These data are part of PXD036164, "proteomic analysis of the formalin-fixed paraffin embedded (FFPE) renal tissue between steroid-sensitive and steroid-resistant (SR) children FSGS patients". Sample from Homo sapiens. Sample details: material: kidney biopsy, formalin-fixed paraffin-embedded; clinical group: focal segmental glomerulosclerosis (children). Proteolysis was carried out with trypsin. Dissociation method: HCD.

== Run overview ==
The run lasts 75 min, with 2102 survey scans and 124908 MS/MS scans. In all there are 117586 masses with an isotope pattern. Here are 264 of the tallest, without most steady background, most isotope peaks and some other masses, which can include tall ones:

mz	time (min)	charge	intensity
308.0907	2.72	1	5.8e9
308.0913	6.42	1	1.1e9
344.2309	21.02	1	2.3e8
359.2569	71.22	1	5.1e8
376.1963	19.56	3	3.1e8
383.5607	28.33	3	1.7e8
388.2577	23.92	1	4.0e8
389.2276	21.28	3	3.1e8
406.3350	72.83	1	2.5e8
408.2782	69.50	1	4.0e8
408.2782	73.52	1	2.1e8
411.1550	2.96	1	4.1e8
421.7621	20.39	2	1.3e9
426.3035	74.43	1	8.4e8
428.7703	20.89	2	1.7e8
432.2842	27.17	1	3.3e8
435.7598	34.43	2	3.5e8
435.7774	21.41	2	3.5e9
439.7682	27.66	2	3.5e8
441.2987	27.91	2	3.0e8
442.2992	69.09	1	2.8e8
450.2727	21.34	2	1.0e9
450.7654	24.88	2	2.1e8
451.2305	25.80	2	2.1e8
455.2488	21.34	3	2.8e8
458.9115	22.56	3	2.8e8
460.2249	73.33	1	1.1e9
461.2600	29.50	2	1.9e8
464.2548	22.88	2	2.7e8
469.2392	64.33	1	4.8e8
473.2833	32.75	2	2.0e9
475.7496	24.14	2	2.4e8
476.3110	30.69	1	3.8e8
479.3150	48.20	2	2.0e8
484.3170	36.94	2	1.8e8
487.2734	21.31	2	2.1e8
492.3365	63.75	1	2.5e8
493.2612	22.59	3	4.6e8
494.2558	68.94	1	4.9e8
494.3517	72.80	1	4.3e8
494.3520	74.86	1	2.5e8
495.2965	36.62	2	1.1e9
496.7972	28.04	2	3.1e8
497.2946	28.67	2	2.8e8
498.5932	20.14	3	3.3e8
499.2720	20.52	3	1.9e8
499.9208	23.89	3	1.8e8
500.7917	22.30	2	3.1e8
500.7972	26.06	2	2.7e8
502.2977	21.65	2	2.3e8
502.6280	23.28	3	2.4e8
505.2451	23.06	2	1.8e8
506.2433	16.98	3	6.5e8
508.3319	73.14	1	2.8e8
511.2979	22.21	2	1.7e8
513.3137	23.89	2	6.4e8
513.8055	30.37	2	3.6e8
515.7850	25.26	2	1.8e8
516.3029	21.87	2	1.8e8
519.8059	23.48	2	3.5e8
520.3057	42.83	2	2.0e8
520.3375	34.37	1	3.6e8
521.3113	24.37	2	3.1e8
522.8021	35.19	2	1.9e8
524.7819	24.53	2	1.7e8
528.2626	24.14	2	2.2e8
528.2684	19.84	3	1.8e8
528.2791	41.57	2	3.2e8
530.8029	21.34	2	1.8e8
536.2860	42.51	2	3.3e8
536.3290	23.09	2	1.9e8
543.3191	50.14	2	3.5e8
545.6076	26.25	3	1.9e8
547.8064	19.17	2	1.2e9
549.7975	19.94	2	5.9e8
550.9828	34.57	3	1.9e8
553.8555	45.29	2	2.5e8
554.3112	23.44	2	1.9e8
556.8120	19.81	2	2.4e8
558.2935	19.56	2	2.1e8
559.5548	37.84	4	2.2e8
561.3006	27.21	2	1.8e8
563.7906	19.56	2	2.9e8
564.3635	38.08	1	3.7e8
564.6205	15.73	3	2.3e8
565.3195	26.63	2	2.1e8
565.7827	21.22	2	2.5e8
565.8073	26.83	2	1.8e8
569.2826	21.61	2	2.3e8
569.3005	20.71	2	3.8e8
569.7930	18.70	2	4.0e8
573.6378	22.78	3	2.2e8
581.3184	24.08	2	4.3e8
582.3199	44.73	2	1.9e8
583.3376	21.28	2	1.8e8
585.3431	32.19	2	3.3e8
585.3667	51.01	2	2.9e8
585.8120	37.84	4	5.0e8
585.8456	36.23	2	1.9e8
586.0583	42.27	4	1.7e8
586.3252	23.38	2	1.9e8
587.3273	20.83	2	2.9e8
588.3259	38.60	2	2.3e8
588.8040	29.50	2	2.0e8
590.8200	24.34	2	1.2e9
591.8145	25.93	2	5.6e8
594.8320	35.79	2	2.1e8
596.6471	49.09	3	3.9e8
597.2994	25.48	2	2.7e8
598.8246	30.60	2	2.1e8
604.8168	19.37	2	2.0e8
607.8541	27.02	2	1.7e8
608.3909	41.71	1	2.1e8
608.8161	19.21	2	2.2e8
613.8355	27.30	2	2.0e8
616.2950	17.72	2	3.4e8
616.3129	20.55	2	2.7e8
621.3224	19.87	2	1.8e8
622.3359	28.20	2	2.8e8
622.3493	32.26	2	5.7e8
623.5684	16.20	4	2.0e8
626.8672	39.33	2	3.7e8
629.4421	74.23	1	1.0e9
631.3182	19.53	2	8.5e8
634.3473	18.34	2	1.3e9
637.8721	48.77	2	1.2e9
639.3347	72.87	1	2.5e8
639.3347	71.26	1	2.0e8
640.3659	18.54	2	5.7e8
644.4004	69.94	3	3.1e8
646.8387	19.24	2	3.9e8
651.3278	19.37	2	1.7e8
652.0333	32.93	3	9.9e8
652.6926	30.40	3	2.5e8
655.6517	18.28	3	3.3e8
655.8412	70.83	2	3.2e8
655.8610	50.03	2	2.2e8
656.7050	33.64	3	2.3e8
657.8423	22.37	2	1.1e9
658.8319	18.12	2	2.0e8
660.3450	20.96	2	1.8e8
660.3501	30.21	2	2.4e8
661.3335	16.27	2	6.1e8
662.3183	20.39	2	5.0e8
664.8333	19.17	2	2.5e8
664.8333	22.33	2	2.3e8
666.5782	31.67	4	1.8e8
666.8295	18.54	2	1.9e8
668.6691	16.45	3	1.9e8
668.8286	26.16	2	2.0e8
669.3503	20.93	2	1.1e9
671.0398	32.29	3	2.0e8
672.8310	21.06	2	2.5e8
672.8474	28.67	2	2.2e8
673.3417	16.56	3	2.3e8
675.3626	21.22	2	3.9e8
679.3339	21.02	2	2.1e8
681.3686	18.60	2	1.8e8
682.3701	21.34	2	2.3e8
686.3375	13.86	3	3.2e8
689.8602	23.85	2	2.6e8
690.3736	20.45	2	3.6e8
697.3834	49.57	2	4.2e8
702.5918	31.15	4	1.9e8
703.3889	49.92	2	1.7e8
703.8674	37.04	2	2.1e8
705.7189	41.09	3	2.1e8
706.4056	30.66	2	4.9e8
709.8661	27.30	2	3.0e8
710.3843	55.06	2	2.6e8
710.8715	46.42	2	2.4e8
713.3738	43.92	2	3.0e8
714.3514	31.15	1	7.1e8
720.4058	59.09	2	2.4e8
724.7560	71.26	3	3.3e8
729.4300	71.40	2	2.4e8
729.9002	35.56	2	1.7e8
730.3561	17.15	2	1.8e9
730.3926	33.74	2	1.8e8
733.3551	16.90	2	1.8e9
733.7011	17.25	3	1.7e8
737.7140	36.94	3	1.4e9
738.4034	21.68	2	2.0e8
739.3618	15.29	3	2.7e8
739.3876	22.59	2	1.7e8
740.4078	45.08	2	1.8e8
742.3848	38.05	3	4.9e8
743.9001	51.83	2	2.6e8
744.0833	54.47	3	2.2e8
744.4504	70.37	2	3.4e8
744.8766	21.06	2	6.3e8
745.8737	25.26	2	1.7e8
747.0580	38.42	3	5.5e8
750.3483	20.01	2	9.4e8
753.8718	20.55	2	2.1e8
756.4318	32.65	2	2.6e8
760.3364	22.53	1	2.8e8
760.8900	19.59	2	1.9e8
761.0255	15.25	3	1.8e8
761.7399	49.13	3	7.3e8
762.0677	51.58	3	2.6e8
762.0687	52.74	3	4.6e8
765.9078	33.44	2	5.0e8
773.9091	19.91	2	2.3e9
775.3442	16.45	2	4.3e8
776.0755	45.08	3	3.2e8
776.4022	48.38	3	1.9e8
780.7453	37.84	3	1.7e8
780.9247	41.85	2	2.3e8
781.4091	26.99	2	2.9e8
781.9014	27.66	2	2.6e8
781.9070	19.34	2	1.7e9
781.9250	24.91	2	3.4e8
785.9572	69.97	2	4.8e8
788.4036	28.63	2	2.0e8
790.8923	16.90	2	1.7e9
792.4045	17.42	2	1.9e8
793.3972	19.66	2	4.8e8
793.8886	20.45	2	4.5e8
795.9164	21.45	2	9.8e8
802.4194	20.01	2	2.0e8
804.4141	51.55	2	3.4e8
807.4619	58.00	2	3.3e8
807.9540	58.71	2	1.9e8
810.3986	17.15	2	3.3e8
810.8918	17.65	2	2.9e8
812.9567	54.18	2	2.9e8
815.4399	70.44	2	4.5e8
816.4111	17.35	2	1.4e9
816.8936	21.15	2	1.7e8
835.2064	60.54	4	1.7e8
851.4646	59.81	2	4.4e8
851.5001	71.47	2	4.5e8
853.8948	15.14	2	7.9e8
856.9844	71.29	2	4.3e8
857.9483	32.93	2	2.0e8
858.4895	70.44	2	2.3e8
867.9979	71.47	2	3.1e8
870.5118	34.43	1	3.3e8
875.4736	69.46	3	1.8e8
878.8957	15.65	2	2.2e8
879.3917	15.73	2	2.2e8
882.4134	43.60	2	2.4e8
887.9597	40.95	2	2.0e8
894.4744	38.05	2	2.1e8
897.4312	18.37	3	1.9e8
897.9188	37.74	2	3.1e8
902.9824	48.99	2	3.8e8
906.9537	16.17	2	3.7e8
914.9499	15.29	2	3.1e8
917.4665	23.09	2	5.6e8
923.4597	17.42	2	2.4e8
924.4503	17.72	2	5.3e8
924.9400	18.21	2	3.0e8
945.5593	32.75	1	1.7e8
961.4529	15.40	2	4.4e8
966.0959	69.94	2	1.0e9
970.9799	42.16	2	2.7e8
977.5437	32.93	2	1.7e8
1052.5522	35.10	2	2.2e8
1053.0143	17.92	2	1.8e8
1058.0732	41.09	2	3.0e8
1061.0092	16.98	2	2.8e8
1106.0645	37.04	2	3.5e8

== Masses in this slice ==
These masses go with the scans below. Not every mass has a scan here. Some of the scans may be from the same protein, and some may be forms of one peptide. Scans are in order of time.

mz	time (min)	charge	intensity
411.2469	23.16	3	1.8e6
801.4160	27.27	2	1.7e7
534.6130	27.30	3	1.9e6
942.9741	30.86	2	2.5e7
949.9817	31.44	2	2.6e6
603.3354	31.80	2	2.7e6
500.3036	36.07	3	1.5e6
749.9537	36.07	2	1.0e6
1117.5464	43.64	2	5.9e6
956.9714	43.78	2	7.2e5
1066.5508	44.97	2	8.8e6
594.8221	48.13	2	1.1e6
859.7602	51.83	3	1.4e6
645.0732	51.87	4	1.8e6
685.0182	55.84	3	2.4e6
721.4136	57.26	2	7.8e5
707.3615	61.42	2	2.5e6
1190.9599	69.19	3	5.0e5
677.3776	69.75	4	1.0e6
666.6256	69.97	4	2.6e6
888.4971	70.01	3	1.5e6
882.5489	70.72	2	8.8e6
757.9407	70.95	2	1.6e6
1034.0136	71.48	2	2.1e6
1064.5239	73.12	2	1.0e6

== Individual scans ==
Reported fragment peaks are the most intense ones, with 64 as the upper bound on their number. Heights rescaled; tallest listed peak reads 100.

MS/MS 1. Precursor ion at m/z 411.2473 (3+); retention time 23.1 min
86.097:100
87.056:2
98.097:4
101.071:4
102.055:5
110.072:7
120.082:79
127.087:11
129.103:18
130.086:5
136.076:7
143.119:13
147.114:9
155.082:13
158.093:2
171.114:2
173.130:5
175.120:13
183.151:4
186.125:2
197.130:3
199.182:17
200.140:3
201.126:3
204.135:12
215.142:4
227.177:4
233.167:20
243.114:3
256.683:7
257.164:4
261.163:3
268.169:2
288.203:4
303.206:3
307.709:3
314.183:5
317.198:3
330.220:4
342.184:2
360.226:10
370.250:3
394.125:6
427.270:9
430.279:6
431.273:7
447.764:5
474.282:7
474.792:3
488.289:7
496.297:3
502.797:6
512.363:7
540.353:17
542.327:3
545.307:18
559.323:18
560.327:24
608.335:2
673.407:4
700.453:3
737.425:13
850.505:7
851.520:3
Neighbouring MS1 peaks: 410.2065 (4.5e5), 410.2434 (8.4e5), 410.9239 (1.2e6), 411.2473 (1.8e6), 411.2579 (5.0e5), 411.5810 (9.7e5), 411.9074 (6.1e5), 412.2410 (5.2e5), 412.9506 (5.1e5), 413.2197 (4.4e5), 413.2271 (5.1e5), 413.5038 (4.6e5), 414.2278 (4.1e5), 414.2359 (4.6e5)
Assignment: GGK(me)IGLFGGAGVGK
Assignment confidence: probable, 85%
Not ruled out: something unlisted - unlikely, 15%
Marked peaks:
ion	m/z
L/I immonium	86.097
F immonium	120.082
internal-LF-28	233.167
y7	545.307
y1-18	129.103
b6	540.353
internal-IG-28	143.119
y2	204.135
y4	360.226
b5	427.270
y1	147.114
y6	488.289
y1-17	130.086
b3	257.164
internal-LF	261.163
y3	303.206
b4	370.250
internal-GK(me)	200.140
y2-18	186.125
internal-IG	171.114
a2	87.056

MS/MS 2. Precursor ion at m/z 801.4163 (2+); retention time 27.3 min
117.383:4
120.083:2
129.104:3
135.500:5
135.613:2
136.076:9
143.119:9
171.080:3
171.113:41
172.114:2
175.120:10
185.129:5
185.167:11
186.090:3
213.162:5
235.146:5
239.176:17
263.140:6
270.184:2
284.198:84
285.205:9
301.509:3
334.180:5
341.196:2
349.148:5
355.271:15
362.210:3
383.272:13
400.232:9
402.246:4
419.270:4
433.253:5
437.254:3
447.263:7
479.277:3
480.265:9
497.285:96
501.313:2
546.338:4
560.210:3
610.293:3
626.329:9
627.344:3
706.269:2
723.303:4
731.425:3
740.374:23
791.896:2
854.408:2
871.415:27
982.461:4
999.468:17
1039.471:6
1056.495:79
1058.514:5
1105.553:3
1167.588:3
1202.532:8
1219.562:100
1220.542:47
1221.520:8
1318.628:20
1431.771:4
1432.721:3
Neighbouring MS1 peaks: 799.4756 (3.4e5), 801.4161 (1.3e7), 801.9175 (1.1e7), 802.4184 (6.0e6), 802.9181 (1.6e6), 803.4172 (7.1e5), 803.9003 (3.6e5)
Assignment: VALVYGQMNEPPGAR
Assignment confidence: confident, 99%
Marked peaks:
ion	m/z
y11	1219.562
y5	497.285
b3	284.198
y10	1056.495
b2	171.113
y8	871.415
y7	740.374
y12	1318.628
y9	999.468
a4	355.271
b4	383.272
internal-LV-28	185.167
y1	175.120
y4	400.232
a2	143.119
Y immonium	136.076
y5-17	480.265
y6	626.329
y11-17	1202.532
internal-ALVY	447.263
internal-VY	263.140
y10-17	1039.471
internal-VY-28	235.146
internal-LV	213.162
internal-AL	185.129
b5	546.338
b10	1105.553
internal-GQ	186.090
b2 iso1	172.114

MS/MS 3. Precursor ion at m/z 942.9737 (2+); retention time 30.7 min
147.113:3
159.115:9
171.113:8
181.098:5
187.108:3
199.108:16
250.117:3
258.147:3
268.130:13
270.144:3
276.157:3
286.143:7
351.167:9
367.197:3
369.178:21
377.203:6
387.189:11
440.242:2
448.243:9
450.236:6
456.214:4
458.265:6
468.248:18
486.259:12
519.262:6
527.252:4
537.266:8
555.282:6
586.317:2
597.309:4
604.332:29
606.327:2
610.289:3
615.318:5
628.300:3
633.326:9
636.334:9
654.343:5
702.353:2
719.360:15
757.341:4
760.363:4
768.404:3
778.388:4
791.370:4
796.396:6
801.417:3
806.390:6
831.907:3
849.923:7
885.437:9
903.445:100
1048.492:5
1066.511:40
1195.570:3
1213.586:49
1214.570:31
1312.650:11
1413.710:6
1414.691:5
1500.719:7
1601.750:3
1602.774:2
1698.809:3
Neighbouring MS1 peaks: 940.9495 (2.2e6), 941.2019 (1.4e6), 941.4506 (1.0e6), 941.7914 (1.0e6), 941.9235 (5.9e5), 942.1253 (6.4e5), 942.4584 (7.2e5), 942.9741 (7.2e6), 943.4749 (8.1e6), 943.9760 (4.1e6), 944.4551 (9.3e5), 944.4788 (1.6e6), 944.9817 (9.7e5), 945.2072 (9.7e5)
Assignment: SVPTSTVFYPSDGVATEK
Assignment confidence: confident, 99%
Marked peaks:
ion	m/z
y9	903.445
y11	1213.586
y10	1066.511
y6	604.332
internal-PT	199.108
y7	719.360
internal-PTS-18	268.130
internal-PTSTV	486.259
y12	1312.650
internal-PTST	387.189
a2	159.115
y9-18	885.437
internal-PTSTVF	633.326
y4	448.243
internal-VA	171.113
internal-PTS	286.143
y16^2	849.923
y14	1500.719
y8	806.390
y13	1413.710
b6-18	555.282
y3	377.203
b7-18	654.343
y10-18	1048.492
internal-PT-18	181.098
internal-PSDGV	456.214
y11-18	1195.570
b4-18	367.197
y16	1698.809
y1	147.113
y2-18	258.147
b8-18	801.417
b2	187.108
y2	276.157
y6-18	586.317

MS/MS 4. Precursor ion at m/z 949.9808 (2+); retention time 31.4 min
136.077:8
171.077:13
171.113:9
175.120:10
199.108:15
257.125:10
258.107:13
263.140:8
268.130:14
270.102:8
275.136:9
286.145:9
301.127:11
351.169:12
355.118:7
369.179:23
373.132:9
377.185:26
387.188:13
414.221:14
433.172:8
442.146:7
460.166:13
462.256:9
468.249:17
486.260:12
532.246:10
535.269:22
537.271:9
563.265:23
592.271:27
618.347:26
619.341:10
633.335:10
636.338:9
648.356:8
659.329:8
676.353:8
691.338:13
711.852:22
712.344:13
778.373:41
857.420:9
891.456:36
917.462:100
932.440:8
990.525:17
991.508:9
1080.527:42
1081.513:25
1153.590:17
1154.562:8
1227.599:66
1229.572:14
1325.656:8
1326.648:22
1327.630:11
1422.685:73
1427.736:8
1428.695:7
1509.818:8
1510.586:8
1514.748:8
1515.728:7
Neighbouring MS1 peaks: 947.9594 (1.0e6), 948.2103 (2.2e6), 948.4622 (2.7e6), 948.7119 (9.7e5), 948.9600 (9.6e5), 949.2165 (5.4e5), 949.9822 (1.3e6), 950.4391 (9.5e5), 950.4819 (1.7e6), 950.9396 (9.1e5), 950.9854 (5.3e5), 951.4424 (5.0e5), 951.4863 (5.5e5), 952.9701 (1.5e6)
Assignment: SVPTSTVFYPSDGVATE(me)K
Assignment confidence: unlikely, 30%
Not ruled out: SVPTSTVFYPSDGVATEK(me) - unlikely, 10%; something unlisted - possible, 60%
Positional isomers that this scan does not fully resolve.
Marked peaks, assuming the first:
ion	m/z
y9	917.462
y11	1227.599
y10	1080.527
y6	618.347
y12	1326.648
internal-PTST	387.188
internal-PTSTV	486.260
y10-17^2	532.246
y4	462.256
Y immonium	136.077
y14	1514.748

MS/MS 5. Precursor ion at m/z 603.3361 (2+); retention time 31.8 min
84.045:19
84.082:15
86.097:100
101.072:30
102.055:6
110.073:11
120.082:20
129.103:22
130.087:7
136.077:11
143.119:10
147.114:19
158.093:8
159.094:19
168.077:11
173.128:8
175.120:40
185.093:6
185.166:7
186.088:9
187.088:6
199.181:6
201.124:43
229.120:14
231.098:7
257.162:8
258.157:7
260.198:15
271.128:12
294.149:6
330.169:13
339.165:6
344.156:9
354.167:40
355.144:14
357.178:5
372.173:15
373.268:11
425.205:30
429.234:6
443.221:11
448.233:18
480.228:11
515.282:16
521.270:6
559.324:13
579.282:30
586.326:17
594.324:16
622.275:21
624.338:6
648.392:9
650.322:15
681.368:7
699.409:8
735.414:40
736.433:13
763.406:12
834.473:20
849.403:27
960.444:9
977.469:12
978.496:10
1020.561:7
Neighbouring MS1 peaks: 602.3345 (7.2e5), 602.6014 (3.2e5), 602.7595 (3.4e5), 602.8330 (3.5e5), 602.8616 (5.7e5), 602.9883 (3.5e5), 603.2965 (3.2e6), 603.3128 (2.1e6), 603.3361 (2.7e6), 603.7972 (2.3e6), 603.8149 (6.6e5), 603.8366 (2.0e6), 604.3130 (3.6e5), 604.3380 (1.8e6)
Assignment: QGWVSSSLTLK
Assignment confidence: confident, 99%
Marked peaks:
ion	m/z
L/I immonium	86.097
y7	735.414
a1	101.072
y1-18	129.103
Q-17 immonium	84.045
y1	147.114
W immonium	159.094
precursor-18^2	594.324
K-17 immonium	84.082
b3	372.173
y2	260.198
b3-17	355.144
b2-18	168.077
y6	648.392
b2	186.088
a2	158.093
y9	1020.561
y1-17	130.087

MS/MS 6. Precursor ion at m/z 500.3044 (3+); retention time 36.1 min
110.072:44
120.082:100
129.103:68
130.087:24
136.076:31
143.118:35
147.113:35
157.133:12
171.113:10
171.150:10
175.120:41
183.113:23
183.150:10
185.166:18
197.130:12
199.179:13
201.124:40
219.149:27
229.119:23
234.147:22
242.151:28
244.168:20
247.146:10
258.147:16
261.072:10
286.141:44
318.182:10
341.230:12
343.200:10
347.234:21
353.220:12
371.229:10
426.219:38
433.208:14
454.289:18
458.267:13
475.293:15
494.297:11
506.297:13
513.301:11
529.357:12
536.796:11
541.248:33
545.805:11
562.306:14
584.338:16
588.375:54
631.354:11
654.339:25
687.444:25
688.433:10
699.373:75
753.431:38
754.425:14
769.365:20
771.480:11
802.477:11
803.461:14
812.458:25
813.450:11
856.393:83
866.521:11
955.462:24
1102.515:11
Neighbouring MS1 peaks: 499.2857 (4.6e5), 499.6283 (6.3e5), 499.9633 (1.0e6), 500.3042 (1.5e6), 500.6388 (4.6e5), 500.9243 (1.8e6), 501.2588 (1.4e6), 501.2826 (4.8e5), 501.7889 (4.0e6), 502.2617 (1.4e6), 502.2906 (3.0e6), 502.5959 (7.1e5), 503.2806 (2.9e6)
Assignment: AK(me)EIGADLVLQISK
Assignment confidence: likely, 65%
Not ruled out: AKE(me)IGADLVLQISK - unlikely, 20%
Positional isomers that this scan does not fully resolve.
Marked peaks, assuming the first:
ion	m/z
b7	699.373
y1-18	129.103
y5	588.375
y1	147.113
internal-IGA	242.151
y6	687.444
b8	812.458
y1-17	130.087
y2	234.147
y3	347.234
b6	584.338
y4	475.293
y4-17	458.267
b2-17	197.130
precursor-18^3	494.297
b5	513.301
b3	343.200

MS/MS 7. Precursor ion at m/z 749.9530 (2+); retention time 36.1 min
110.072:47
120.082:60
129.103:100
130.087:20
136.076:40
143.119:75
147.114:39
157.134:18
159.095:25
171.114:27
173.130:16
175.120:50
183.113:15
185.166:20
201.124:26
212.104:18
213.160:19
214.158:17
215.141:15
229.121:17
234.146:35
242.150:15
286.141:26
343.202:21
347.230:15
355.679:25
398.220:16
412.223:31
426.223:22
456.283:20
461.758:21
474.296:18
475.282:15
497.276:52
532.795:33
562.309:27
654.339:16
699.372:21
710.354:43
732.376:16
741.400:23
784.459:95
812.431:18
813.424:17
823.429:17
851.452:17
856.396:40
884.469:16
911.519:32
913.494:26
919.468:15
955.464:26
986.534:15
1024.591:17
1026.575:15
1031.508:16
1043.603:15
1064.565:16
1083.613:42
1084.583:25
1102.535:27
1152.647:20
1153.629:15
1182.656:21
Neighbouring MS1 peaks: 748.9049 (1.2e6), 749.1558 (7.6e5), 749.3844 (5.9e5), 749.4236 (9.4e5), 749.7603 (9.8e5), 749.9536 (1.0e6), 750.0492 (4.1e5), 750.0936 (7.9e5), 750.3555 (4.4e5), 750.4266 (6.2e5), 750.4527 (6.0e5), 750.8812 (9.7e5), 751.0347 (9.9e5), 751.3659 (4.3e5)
Assignment: AK(me)EIGADLVLQISK
Assignment confidence: likely, 75%
Not ruled out: AKE(me)IGADLVLQISK - unlikely, 15%; something unlisted - unlikely, 10%
Positional isomers that this scan does not fully resolve.
Marked peaks, assuming the first:
ion	m/z
y1-18	129.103
y1	147.114
y2	234.146
b9	911.519
b7	699.372
b3	343.202
b11	1152.647
b4	456.283
y1-17	130.087
b10	1024.591
b2	214.158
b8-17^2	398.220
y10	1043.603
y4	475.282
y3	347.230
y10-17	1026.575

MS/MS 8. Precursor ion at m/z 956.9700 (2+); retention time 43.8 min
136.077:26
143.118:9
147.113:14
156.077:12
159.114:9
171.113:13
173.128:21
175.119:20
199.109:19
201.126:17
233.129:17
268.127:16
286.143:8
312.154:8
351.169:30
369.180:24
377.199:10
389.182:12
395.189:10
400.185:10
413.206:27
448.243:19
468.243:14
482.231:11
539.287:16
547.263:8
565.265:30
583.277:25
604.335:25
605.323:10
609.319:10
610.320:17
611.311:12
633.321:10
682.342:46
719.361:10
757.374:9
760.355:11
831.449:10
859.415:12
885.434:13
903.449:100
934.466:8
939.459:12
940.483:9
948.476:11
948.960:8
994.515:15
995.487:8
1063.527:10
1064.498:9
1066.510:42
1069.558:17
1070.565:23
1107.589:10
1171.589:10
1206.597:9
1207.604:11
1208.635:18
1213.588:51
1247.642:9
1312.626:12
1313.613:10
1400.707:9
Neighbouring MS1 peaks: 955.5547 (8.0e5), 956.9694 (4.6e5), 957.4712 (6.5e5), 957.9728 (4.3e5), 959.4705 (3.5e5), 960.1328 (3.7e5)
Compared with scan 3, the neutral mass is about 27.99 Da heavier. The peaks in common include scan 3's y1, y4, y6, y7, y9, y10 and y11.
Assignment: (fo)-SVPTSTVFYPSDGVATEK
Assignment confidence: probable, 90%
Marked peaks:
ion	m/z
y9	903.449
y11	1213.588
b7-18	682.342
y10	1066.510
b4	413.206
Y immonium	136.077
y6	604.335
b6-18	583.277
internal-TV-28	173.128
y4	448.243
internal-PT	199.109
internal-TV	201.126
y1	147.113
internal-VA	171.113
y9-18	885.434
b5-18	482.231
b4-18	395.189
y7	719.361
internal-VA-28	143.118
b3	312.154
internal-PTS	286.143

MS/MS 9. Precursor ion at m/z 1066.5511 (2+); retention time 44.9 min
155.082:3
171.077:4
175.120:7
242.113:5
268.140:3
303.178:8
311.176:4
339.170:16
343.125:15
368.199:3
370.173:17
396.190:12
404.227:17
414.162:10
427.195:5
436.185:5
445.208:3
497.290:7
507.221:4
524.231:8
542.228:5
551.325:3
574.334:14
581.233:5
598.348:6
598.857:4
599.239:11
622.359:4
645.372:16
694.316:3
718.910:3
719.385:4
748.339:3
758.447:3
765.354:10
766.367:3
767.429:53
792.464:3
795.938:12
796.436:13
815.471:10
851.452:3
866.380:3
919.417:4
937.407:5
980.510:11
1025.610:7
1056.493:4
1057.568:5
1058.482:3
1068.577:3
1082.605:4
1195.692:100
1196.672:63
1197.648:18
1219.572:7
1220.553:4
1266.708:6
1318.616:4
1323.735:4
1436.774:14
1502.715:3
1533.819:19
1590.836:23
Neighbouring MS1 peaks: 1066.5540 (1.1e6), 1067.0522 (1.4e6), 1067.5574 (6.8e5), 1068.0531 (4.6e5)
Assignment: no reliable match

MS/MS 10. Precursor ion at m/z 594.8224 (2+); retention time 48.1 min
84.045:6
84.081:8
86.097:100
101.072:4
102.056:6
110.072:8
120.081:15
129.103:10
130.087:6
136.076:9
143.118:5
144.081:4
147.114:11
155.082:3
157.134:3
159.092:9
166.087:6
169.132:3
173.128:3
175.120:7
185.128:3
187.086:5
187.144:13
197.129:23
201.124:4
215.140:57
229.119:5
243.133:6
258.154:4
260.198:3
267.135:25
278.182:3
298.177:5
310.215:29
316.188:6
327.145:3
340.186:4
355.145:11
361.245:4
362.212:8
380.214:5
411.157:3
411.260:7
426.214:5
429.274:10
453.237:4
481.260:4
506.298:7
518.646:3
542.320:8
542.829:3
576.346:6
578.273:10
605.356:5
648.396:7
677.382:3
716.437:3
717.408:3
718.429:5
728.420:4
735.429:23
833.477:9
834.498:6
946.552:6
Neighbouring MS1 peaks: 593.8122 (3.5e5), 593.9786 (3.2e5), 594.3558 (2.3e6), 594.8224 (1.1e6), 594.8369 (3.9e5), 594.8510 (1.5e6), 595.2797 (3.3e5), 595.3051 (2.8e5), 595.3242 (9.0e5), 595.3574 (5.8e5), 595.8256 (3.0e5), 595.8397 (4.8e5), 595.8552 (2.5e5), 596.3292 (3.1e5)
Relative to scan 5, the neutral mass is about 17.03 Da lighter. Shared peaks include that scan's y1, y2, y6 and y7. Shifted by that mass: scan 5's b3 to 355.145.
Assignment: (pyro)-QGWVSSSLTLK
Assignment confidence: confident, 99%
Marked peaks:
ion	m/z
L/I immonium	86.097
y7	735.429
y1	147.114
b3	355.145
y1-18	129.103
W immonium	159.092
K-17 immonium	84.081
y6	648.396
y8	834.498
a1	84.045
y1-17	130.087
y6-17^2	316.188
Q immonium	101.072
y3	361.245
a3	327.145
y2	260.198
y7-18	717.408

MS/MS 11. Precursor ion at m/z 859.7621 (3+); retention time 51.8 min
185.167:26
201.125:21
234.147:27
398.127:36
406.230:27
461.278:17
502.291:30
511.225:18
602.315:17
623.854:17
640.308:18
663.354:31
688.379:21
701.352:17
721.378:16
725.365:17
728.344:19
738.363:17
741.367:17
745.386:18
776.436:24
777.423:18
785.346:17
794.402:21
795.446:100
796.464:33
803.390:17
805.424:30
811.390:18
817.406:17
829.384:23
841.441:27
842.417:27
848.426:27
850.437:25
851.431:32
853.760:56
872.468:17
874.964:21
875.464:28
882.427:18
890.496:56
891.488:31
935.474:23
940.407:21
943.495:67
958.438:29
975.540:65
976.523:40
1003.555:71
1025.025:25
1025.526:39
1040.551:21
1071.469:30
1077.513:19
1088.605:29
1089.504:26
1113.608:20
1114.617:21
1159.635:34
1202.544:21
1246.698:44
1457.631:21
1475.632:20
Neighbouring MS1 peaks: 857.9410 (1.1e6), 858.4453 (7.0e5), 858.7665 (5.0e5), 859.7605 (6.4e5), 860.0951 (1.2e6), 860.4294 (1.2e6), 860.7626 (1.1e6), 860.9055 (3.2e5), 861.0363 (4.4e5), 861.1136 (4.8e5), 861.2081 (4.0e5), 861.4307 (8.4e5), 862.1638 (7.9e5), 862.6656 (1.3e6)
Assignment: EGNDLYHEMIESGVINLK(me)DATSK
Assignment confidence: likely, 65%
Not ruled out: EGNDLYHEMIESGVINLKD(me)ATSK - unlikely, 20%; something unlisted - unlikely, 15%
Positional isomers that this scan does not fully resolve.
Marked peaks, assuming the first:
ion	m/z
y17^2	943.495
precursor-18^3	853.760
y8	890.496
y12	1246.698
y18^2 iso1	1025.526
b4-18	398.127
y6	663.354
y9^2	502.291
y16^2 iso1	875.464
y2	234.147
y4	406.230
y18^2	1025.025
y7	776.436
y13^2	688.379
y16^2	874.964
b13	1475.632
b19-18^2	1077.513
y12^2	623.854
y8-18	872.468

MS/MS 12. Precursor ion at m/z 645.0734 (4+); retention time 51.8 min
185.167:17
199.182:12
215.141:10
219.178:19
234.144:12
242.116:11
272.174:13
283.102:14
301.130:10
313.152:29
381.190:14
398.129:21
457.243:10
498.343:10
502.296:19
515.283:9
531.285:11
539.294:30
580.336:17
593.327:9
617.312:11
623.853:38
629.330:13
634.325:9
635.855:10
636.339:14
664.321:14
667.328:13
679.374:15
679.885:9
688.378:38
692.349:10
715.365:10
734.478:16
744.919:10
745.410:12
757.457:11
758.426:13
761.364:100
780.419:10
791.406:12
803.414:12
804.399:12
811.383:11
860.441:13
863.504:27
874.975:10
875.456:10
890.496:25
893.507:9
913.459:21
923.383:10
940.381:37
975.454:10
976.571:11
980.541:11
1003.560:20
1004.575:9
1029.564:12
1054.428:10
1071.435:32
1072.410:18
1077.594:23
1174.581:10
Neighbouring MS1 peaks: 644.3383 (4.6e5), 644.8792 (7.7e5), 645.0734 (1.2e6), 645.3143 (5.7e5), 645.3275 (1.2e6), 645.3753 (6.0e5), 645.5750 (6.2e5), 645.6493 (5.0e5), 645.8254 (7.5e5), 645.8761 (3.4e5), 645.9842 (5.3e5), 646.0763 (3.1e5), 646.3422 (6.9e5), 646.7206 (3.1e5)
Assignment: EGNDLYHEMIESGVINLK(me)DATSK
Assignment confidence: unlikely, 30%
Not ruled out: EGNDLYHEMIESGVINLKD(me)ATSK - unlikely, 10%; something unlisted - possible, 60%
Positional isomers that this scan does not fully resolve.
Marked peaks, assuming the first:
ion	m/z
y12^2	623.853
y13^2	688.378
b8-18	940.381
b9-18	1071.435
y8	890.496
b4-18	398.129
y9	1003.560
y9^2	502.296
b9-17	1072.410
y11^2	580.336
y13-18^2	679.374
b3-18	283.102
y7-18	758.426
y17^3	629.330
y2	234.144
y14^2	744.919
y16^2	874.975

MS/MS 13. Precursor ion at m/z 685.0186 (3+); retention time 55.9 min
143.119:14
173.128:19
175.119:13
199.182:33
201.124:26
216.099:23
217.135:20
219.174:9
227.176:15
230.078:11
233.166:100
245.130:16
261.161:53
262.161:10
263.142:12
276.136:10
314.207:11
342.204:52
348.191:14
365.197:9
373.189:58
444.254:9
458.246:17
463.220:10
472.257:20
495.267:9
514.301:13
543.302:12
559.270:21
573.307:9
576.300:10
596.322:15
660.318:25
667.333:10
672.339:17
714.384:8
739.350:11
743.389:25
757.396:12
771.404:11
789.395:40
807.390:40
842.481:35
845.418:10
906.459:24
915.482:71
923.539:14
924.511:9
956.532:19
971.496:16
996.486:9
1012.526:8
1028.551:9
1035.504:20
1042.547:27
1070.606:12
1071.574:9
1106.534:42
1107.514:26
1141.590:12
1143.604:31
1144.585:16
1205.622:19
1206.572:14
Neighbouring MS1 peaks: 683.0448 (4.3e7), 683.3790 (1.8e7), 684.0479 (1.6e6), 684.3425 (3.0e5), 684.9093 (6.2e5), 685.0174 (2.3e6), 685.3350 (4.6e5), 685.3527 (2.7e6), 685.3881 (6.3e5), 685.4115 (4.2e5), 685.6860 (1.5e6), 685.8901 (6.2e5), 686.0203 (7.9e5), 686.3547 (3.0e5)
Assignment: none found

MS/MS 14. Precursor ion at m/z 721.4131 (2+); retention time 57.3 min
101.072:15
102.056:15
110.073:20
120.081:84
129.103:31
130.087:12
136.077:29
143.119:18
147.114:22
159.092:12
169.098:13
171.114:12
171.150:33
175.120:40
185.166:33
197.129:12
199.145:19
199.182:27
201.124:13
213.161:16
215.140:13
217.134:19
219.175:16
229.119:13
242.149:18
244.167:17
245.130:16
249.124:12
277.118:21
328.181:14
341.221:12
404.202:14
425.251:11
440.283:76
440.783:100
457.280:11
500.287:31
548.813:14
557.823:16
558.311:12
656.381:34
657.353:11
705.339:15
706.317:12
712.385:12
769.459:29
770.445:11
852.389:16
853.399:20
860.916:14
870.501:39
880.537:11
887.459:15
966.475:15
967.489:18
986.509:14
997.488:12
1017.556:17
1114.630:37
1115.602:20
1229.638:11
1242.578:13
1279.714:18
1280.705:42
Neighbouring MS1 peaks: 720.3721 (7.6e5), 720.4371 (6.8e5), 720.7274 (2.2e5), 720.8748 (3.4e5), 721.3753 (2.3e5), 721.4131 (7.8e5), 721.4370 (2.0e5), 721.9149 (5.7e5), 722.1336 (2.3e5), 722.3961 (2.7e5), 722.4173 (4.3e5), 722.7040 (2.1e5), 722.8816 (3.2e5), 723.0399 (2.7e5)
Assignment: VLDPFTIK(fo)PLDR
Assignment confidence: probable, 90%
Marked peaks:
ion	m/z
F immonium	120.081
y1	175.120
y7	870.501
y9	1114.630
y5	656.381
a2	185.166
y4	500.287
y6	769.459
y8	1017.556
y9^2	557.823
b2	213.161
y9-18^2	548.813
b3	328.181
y10	1229.638

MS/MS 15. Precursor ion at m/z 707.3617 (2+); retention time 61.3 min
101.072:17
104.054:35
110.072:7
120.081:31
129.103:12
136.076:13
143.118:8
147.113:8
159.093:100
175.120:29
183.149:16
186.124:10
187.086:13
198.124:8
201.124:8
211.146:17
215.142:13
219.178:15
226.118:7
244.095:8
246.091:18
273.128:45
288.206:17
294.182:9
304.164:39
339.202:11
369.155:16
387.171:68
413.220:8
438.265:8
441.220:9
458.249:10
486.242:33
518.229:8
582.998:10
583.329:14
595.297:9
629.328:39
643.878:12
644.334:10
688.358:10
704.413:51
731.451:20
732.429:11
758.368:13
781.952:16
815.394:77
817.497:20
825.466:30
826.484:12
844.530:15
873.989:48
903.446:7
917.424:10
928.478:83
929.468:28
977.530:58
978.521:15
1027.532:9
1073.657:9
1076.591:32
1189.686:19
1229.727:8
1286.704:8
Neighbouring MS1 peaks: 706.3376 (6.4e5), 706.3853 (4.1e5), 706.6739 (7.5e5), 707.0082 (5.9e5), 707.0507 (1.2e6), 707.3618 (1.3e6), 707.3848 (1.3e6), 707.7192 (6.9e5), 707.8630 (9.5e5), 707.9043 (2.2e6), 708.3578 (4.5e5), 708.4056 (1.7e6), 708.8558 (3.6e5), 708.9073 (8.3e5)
Assignment: (fo)-IMNVIGEPIDER
Assignment confidence: probable, 85%
Not ruled out: something unlisted - unlikely, 15%
Marked peaks:
ion	m/z
y8	928.478
y7	815.394
b3	387.171
b2	273.128
y2	304.164
y5	629.328
M immonium	104.054
b4	486.242
y1	175.120
y6	758.368
a4	458.249

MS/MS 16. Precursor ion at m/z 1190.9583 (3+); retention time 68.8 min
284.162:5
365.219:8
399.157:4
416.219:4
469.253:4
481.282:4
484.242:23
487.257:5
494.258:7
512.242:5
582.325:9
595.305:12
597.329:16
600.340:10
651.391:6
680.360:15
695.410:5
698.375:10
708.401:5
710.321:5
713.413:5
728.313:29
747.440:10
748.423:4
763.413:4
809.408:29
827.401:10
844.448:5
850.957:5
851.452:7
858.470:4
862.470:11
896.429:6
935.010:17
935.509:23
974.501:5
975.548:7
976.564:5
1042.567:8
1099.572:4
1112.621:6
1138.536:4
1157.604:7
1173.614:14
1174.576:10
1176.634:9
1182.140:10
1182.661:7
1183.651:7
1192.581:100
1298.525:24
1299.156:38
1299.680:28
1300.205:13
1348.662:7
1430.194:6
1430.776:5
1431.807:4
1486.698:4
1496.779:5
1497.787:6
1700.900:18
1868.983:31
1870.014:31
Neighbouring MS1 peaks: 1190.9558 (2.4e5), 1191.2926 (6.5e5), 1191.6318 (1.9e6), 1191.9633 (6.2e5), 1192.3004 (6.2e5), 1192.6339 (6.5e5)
Assignment: ITSVQAIYVPADDLTDPAPATTFAHLDATTVLSR
Assignment confidence: probable, 90%
Marked peaks:
ion	m/z
y18	1868.983
y18^2 iso1	935.509
y16	1700.900
y18^2	935.010
y8	862.470
y7	747.440
b6	600.340
b6-18	582.325
y7-18^2	365.219
y11	1183.651
b9	975.548
y16^2 iso1	851.452
y10	1112.621
y16^2	850.957
b7	713.413
b3-18	284.162
b7-18	695.410
y8-18	844.448
internal-TSVQ	416.219
b8-18	858.470
y21^2	1099.572

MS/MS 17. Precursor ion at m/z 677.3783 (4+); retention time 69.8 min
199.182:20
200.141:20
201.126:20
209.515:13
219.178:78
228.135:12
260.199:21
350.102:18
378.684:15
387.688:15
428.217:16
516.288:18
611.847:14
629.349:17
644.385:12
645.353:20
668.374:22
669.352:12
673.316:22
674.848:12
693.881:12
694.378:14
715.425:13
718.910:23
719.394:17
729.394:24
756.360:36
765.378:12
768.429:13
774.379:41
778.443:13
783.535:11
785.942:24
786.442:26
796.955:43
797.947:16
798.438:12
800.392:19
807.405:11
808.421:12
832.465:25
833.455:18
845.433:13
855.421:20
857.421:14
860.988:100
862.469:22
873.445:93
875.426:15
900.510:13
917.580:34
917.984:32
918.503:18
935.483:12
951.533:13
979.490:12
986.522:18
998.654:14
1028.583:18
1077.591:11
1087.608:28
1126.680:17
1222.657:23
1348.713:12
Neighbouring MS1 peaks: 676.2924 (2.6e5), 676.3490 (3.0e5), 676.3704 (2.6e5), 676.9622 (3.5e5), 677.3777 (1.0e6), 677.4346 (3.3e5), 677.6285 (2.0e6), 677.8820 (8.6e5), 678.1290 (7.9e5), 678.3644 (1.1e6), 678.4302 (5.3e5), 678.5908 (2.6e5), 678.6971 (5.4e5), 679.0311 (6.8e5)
Assignment: SKDDQVTVIGAGVTLH(cam)EALAAAELLK
Assignment confidence: probable, 85%
Not ruled out: something unlisted - unlikely, 15%
Marked peaks:
ion	m/z
y17^2	860.988
b8	873.445
y15^2	796.955
b7-18	756.360
y16^2	832.465
y11	1222.657
y13^2	718.910
y12^2	668.374
b6	673.316
y2	260.199
b8-18	855.421
b9	986.522
y10	1028.583
b8-18^2	428.217
b7^2	387.688
b7-18^2	378.684
y11^2	611.847
y7	715.425
y14^2	768.429
a8	845.433
internal-AGV	228.135

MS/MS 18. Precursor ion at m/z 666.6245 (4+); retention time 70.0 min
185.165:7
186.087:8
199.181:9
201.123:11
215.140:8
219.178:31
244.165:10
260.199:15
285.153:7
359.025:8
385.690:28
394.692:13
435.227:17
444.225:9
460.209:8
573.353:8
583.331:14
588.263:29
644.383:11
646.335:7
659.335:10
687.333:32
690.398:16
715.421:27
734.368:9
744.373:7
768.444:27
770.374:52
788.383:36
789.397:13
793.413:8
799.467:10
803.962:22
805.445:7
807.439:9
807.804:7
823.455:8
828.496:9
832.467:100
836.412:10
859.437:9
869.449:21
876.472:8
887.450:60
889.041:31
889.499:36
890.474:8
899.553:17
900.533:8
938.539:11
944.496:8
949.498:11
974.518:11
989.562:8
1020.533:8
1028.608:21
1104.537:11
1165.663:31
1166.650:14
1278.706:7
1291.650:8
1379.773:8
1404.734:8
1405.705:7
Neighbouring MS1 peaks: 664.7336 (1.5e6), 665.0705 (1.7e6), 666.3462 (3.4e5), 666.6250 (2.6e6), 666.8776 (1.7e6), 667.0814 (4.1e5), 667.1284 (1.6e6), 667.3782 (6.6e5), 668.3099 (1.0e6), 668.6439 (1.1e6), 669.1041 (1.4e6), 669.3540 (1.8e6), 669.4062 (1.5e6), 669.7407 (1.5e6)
Assignment: SK(me)DDQVTVIGAGVTLHEALAAAELLK
Assignment confidence: possible, 55%
Not ruled out: SKD(me)DQVTVIGAGVTLHEALAAAELLK - unlikely, 15%; SKDD(me)QVTVIGAGVTLHEALAAAELLK - unlikely, 15%
Positional isomers that this scan does not fully resolve.
Marked peaks, assuming the first:
ion	m/z
y17^2	832.467
b8	887.450
b7-18	770.374
b7	788.383
b6	687.333
y11	1165.663
b5	588.263
b7-18^2	385.690
y15^2	768.444
y7	715.421
y16^2	803.962
y10	1028.608
b8-18	869.449
y9	899.553
b8-18^2	435.227
y13^2	690.398
y2	260.199
y11^2	583.331
b7^2	394.692
internal-VT	201.123
y19^2	938.539
a6	659.335
b8^2	444.225
y5	573.353
b4	460.209
y13	1379.773
internal-TL	215.140
internal-GAG	186.087
y17-18^2	823.455

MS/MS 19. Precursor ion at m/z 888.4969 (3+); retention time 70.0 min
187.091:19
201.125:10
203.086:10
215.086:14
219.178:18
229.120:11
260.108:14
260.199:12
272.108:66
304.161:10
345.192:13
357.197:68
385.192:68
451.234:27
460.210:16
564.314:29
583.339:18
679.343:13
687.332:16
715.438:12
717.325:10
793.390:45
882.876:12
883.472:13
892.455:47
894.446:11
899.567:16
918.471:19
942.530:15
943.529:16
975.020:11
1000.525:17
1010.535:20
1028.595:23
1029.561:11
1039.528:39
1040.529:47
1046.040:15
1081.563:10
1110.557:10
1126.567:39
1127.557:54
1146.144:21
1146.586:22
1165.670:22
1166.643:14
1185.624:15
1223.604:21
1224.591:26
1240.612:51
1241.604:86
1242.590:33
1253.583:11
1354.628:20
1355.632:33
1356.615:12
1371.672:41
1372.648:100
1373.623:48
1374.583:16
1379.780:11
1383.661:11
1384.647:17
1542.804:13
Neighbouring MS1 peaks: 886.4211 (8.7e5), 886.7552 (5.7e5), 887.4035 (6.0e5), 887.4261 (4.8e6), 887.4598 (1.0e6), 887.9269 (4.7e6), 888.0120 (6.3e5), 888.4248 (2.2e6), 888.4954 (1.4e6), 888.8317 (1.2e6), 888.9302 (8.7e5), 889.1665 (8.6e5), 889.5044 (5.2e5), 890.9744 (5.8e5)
Relative to scan 17, this peptide measures about 43.02 Da lighter. The peaks in common include that scan's y2, y7 and y10.
Assignment: SK(me)DDQVTVIGAGVTLHEALAAAELLK
Assignment confidence: possible, 55%
Not ruled out: SKD(me)DQVTVIGAGVTLHEALAAAELLK - unlikely, 15%; SKDD(me)QVTVIGAGVTLHEALAAAELLK - unlikely, 15%
Positional isomers that this scan does not fully resolve.
Marked peaks, assuming the first:
ion	m/z
b10-17	1040.529
b10-18	1039.528
internal-LHEA	451.234
y10	1028.595
y11	1165.670
b20^2	1010.535
b18^2	918.471
y11^2	583.339
b9	1000.525
b6	687.332
b4	460.210
y9	899.567
b21^2	1046.040
b12	1185.624
y2	260.199
y7	715.438
b19^2	975.020
y13	1379.780
b22^2	1081.563

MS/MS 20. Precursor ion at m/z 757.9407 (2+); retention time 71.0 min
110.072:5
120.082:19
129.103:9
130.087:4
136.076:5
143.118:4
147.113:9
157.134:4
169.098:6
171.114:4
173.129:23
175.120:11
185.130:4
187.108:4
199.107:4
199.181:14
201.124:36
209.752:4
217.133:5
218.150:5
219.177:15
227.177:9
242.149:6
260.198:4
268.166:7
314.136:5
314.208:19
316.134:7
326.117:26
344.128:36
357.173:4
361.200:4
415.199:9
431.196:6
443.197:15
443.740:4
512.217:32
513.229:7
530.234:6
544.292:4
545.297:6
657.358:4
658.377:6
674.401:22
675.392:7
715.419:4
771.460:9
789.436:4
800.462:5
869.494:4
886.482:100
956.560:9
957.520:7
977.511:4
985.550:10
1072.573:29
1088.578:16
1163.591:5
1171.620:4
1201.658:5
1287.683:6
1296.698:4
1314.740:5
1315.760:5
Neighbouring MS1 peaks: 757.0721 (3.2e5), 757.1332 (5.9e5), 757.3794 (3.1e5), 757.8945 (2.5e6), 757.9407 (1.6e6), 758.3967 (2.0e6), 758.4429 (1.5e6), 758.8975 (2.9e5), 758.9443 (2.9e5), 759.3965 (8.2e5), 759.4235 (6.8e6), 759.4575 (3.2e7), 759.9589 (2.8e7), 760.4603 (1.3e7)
Assignment: TVLIME(cam)LINNVAK
Assignment confidence: possible, 55%
Not ruled out: TVLIM(cam)ELINNVAK - unlikely, 15%; something unlisted - unlikely, 30%
Positional isomers that this scan does not fully resolve.
Marked peaks, assuming the first:
ion	m/z
b2	201.124
a2	173.129
b3	314.208
y9	1088.578
y1	147.113
y1-18	129.103
y7	771.460
y8	957.520
y5	545.297
y6	658.377
internal-IME(cam)	431.196
y10	1201.658
y2	218.150
y11	1314.740
y1-17	130.087

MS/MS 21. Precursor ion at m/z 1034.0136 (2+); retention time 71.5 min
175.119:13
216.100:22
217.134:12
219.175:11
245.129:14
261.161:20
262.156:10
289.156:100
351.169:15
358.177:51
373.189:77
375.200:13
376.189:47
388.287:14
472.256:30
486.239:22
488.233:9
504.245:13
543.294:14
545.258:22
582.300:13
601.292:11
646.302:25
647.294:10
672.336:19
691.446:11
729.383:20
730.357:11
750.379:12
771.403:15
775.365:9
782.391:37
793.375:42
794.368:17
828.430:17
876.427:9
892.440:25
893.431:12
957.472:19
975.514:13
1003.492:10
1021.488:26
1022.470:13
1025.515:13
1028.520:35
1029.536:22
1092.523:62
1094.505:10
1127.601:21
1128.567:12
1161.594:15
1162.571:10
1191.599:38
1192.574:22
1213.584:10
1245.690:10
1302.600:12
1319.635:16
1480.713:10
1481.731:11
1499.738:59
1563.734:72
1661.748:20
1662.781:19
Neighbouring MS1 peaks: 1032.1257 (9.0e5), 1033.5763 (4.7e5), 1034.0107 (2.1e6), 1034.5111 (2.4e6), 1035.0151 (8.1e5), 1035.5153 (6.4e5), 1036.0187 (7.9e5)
Assignment: (fo)-FLSQPFQVAEVFTGHM(ox)GK
Assignment confidence: probable, 85%
Not ruled out: something unlisted - unlikely, 15%
Marked peaks:
ion	m/z
b2	289.156
internal-QPF	373.189
y14	1563.734
y10	1092.523
b3-18	358.177
b3	376.189
y7	793.375
y11	1191.599
y14^2	782.391
b9-18	1028.520
internal-PFQV	472.256
y9	1021.488
y8	892.440
y6	646.302
b4-18	486.239
y5	545.258
internal-SQ	216.100
a2	261.161
internal-PFQVAE	672.336
b8-18	957.472
y12	1319.635
y3	351.169
internal-PFQVA	543.294
internal-PF	245.129
b8	975.514
b4	504.245
precursor-17^2	1025.515
y6-64	582.300
y12-17	1302.600
internal-PF-28	217.134
b5	601.292
b6-18	730.357
y9-18	1003.492
y4	488.233
y7-18	775.365
b7	876.427

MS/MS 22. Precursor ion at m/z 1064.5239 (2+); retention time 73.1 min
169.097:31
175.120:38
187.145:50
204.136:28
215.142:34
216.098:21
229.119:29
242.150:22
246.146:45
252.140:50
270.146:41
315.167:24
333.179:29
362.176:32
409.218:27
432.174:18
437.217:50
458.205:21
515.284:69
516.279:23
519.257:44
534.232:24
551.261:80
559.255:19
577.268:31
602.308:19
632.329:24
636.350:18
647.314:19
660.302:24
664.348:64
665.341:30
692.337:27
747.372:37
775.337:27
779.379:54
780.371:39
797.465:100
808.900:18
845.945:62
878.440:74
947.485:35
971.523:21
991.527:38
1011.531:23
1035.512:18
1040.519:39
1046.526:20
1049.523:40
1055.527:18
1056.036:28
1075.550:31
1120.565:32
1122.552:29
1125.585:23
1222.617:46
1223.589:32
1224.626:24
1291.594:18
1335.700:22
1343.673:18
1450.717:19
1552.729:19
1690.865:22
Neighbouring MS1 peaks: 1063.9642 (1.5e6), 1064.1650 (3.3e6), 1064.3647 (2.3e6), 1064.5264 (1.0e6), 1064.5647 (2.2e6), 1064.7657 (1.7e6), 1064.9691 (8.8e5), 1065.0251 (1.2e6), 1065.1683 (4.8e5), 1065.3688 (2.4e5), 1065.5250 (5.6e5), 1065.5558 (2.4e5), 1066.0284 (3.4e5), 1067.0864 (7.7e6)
Assignment: (fo)-YGINTTDIFQTVDLWEGK
Assignment confidence: likely, 80%
Not ruled out: something unlisted - unlikely, 20%
Marked peaks:
ion	m/z
y10	1222.617
y4	519.257
y6	747.372
y8	947.485
b3	362.176
b5	577.268
y9	1075.550
y3	333.179
precursor-18^2 iso1	1056.036
y2	204.136
b7-18	775.337
y3-18	315.167
b6-18	660.302
y11	1335.700
b4-18	458.205
y12	1450.717
b5-18	559.255
internal-NTTD	432.174
precursor-18^2	1055.527

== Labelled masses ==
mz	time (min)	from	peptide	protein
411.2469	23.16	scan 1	GGK(me)IGLFGGAGVGK	ATP5F1B
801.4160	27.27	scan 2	VALVYGQMNEPPGAR	ATP5F1B
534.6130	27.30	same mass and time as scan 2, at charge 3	VALVYGQMNEPPGAR	ATP5F1B
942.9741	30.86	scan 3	SVPTSTVFYPSDGVATEK	TKT
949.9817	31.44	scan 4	SVPTSTVFYPSDGVATE(me)K (only a guess)	TKT, if the peptide is right
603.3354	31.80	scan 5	QGWVSSSLTLK	BCAM
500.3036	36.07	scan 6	AK(me)EIGADLVLQISK (site uncertain)	SORD
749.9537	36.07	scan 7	AK(me)EIGADLVLQISK (site uncertain)	SORD
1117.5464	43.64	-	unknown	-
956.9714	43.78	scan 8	(fo)-SVPTSTVFYPSDGVATEK	TKT
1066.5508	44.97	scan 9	unknown	-
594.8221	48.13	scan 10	(pyro)-QGWVSSSLTLK	BCAM
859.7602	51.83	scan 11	EGNDLYHEMIESGVINLK(me)DATSK (site uncertain)	ATP5F1B
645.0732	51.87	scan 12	EGNDLYHEMIESGVINLK(me)DATSK (only a guess)	ATP5F1B, if the peptide is right
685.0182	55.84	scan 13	unknown	-
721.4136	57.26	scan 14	VLDPFTIK(fo)PLDR	TKT
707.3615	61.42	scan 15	(fo)-IMNVIGEPIDER	ATP5F1B
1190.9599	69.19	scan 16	ITSVQAIYVPADDLTDPAPATTFAHLDATTVLSR	ATP5F1B
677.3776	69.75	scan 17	SKDDQVTVIGAGVTLH(cam)EALAAAELLK	TKT
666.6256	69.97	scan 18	SK(me)DDQVTVIGAGVTLHEALAAAELLK (site uncertain)	TKT
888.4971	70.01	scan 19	SK(me)DDQVTVIGAGVTLHEALAAAELLK (site uncertain)	TKT
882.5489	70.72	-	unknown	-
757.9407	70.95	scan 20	TVLIME(cam)LINNVAK (uncertain)	ATP5F1B, if the peptide is right
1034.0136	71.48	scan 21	(fo)-FLSQPFQVAEVFTGHM(ox)GK	ATP5F1B
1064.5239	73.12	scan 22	(fo)-YGINTTDIFQTVDLWEGK (uncertain)	TAGLN2, if the peptide is right

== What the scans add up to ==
- Scans 1, 2, 11, 15, 16 and 21: 6 peptides of ATP synthase F(1) complex subunit beta, mitochondrial (ATP5F1B, P06576). These scans cover residues 144-155, 199-212, 242-279, 354-387 and 463-480 of its 529 residues. Scans 12 and 20 may belong here too.
- Scans 3, 8, 14, 17, 18 and 19: 3 peptides of Transketolase (TKT, P29401). These scans cover residues 439-456, 498-523 and 531-542 of its 623 residues. Scan 4 may belong here too.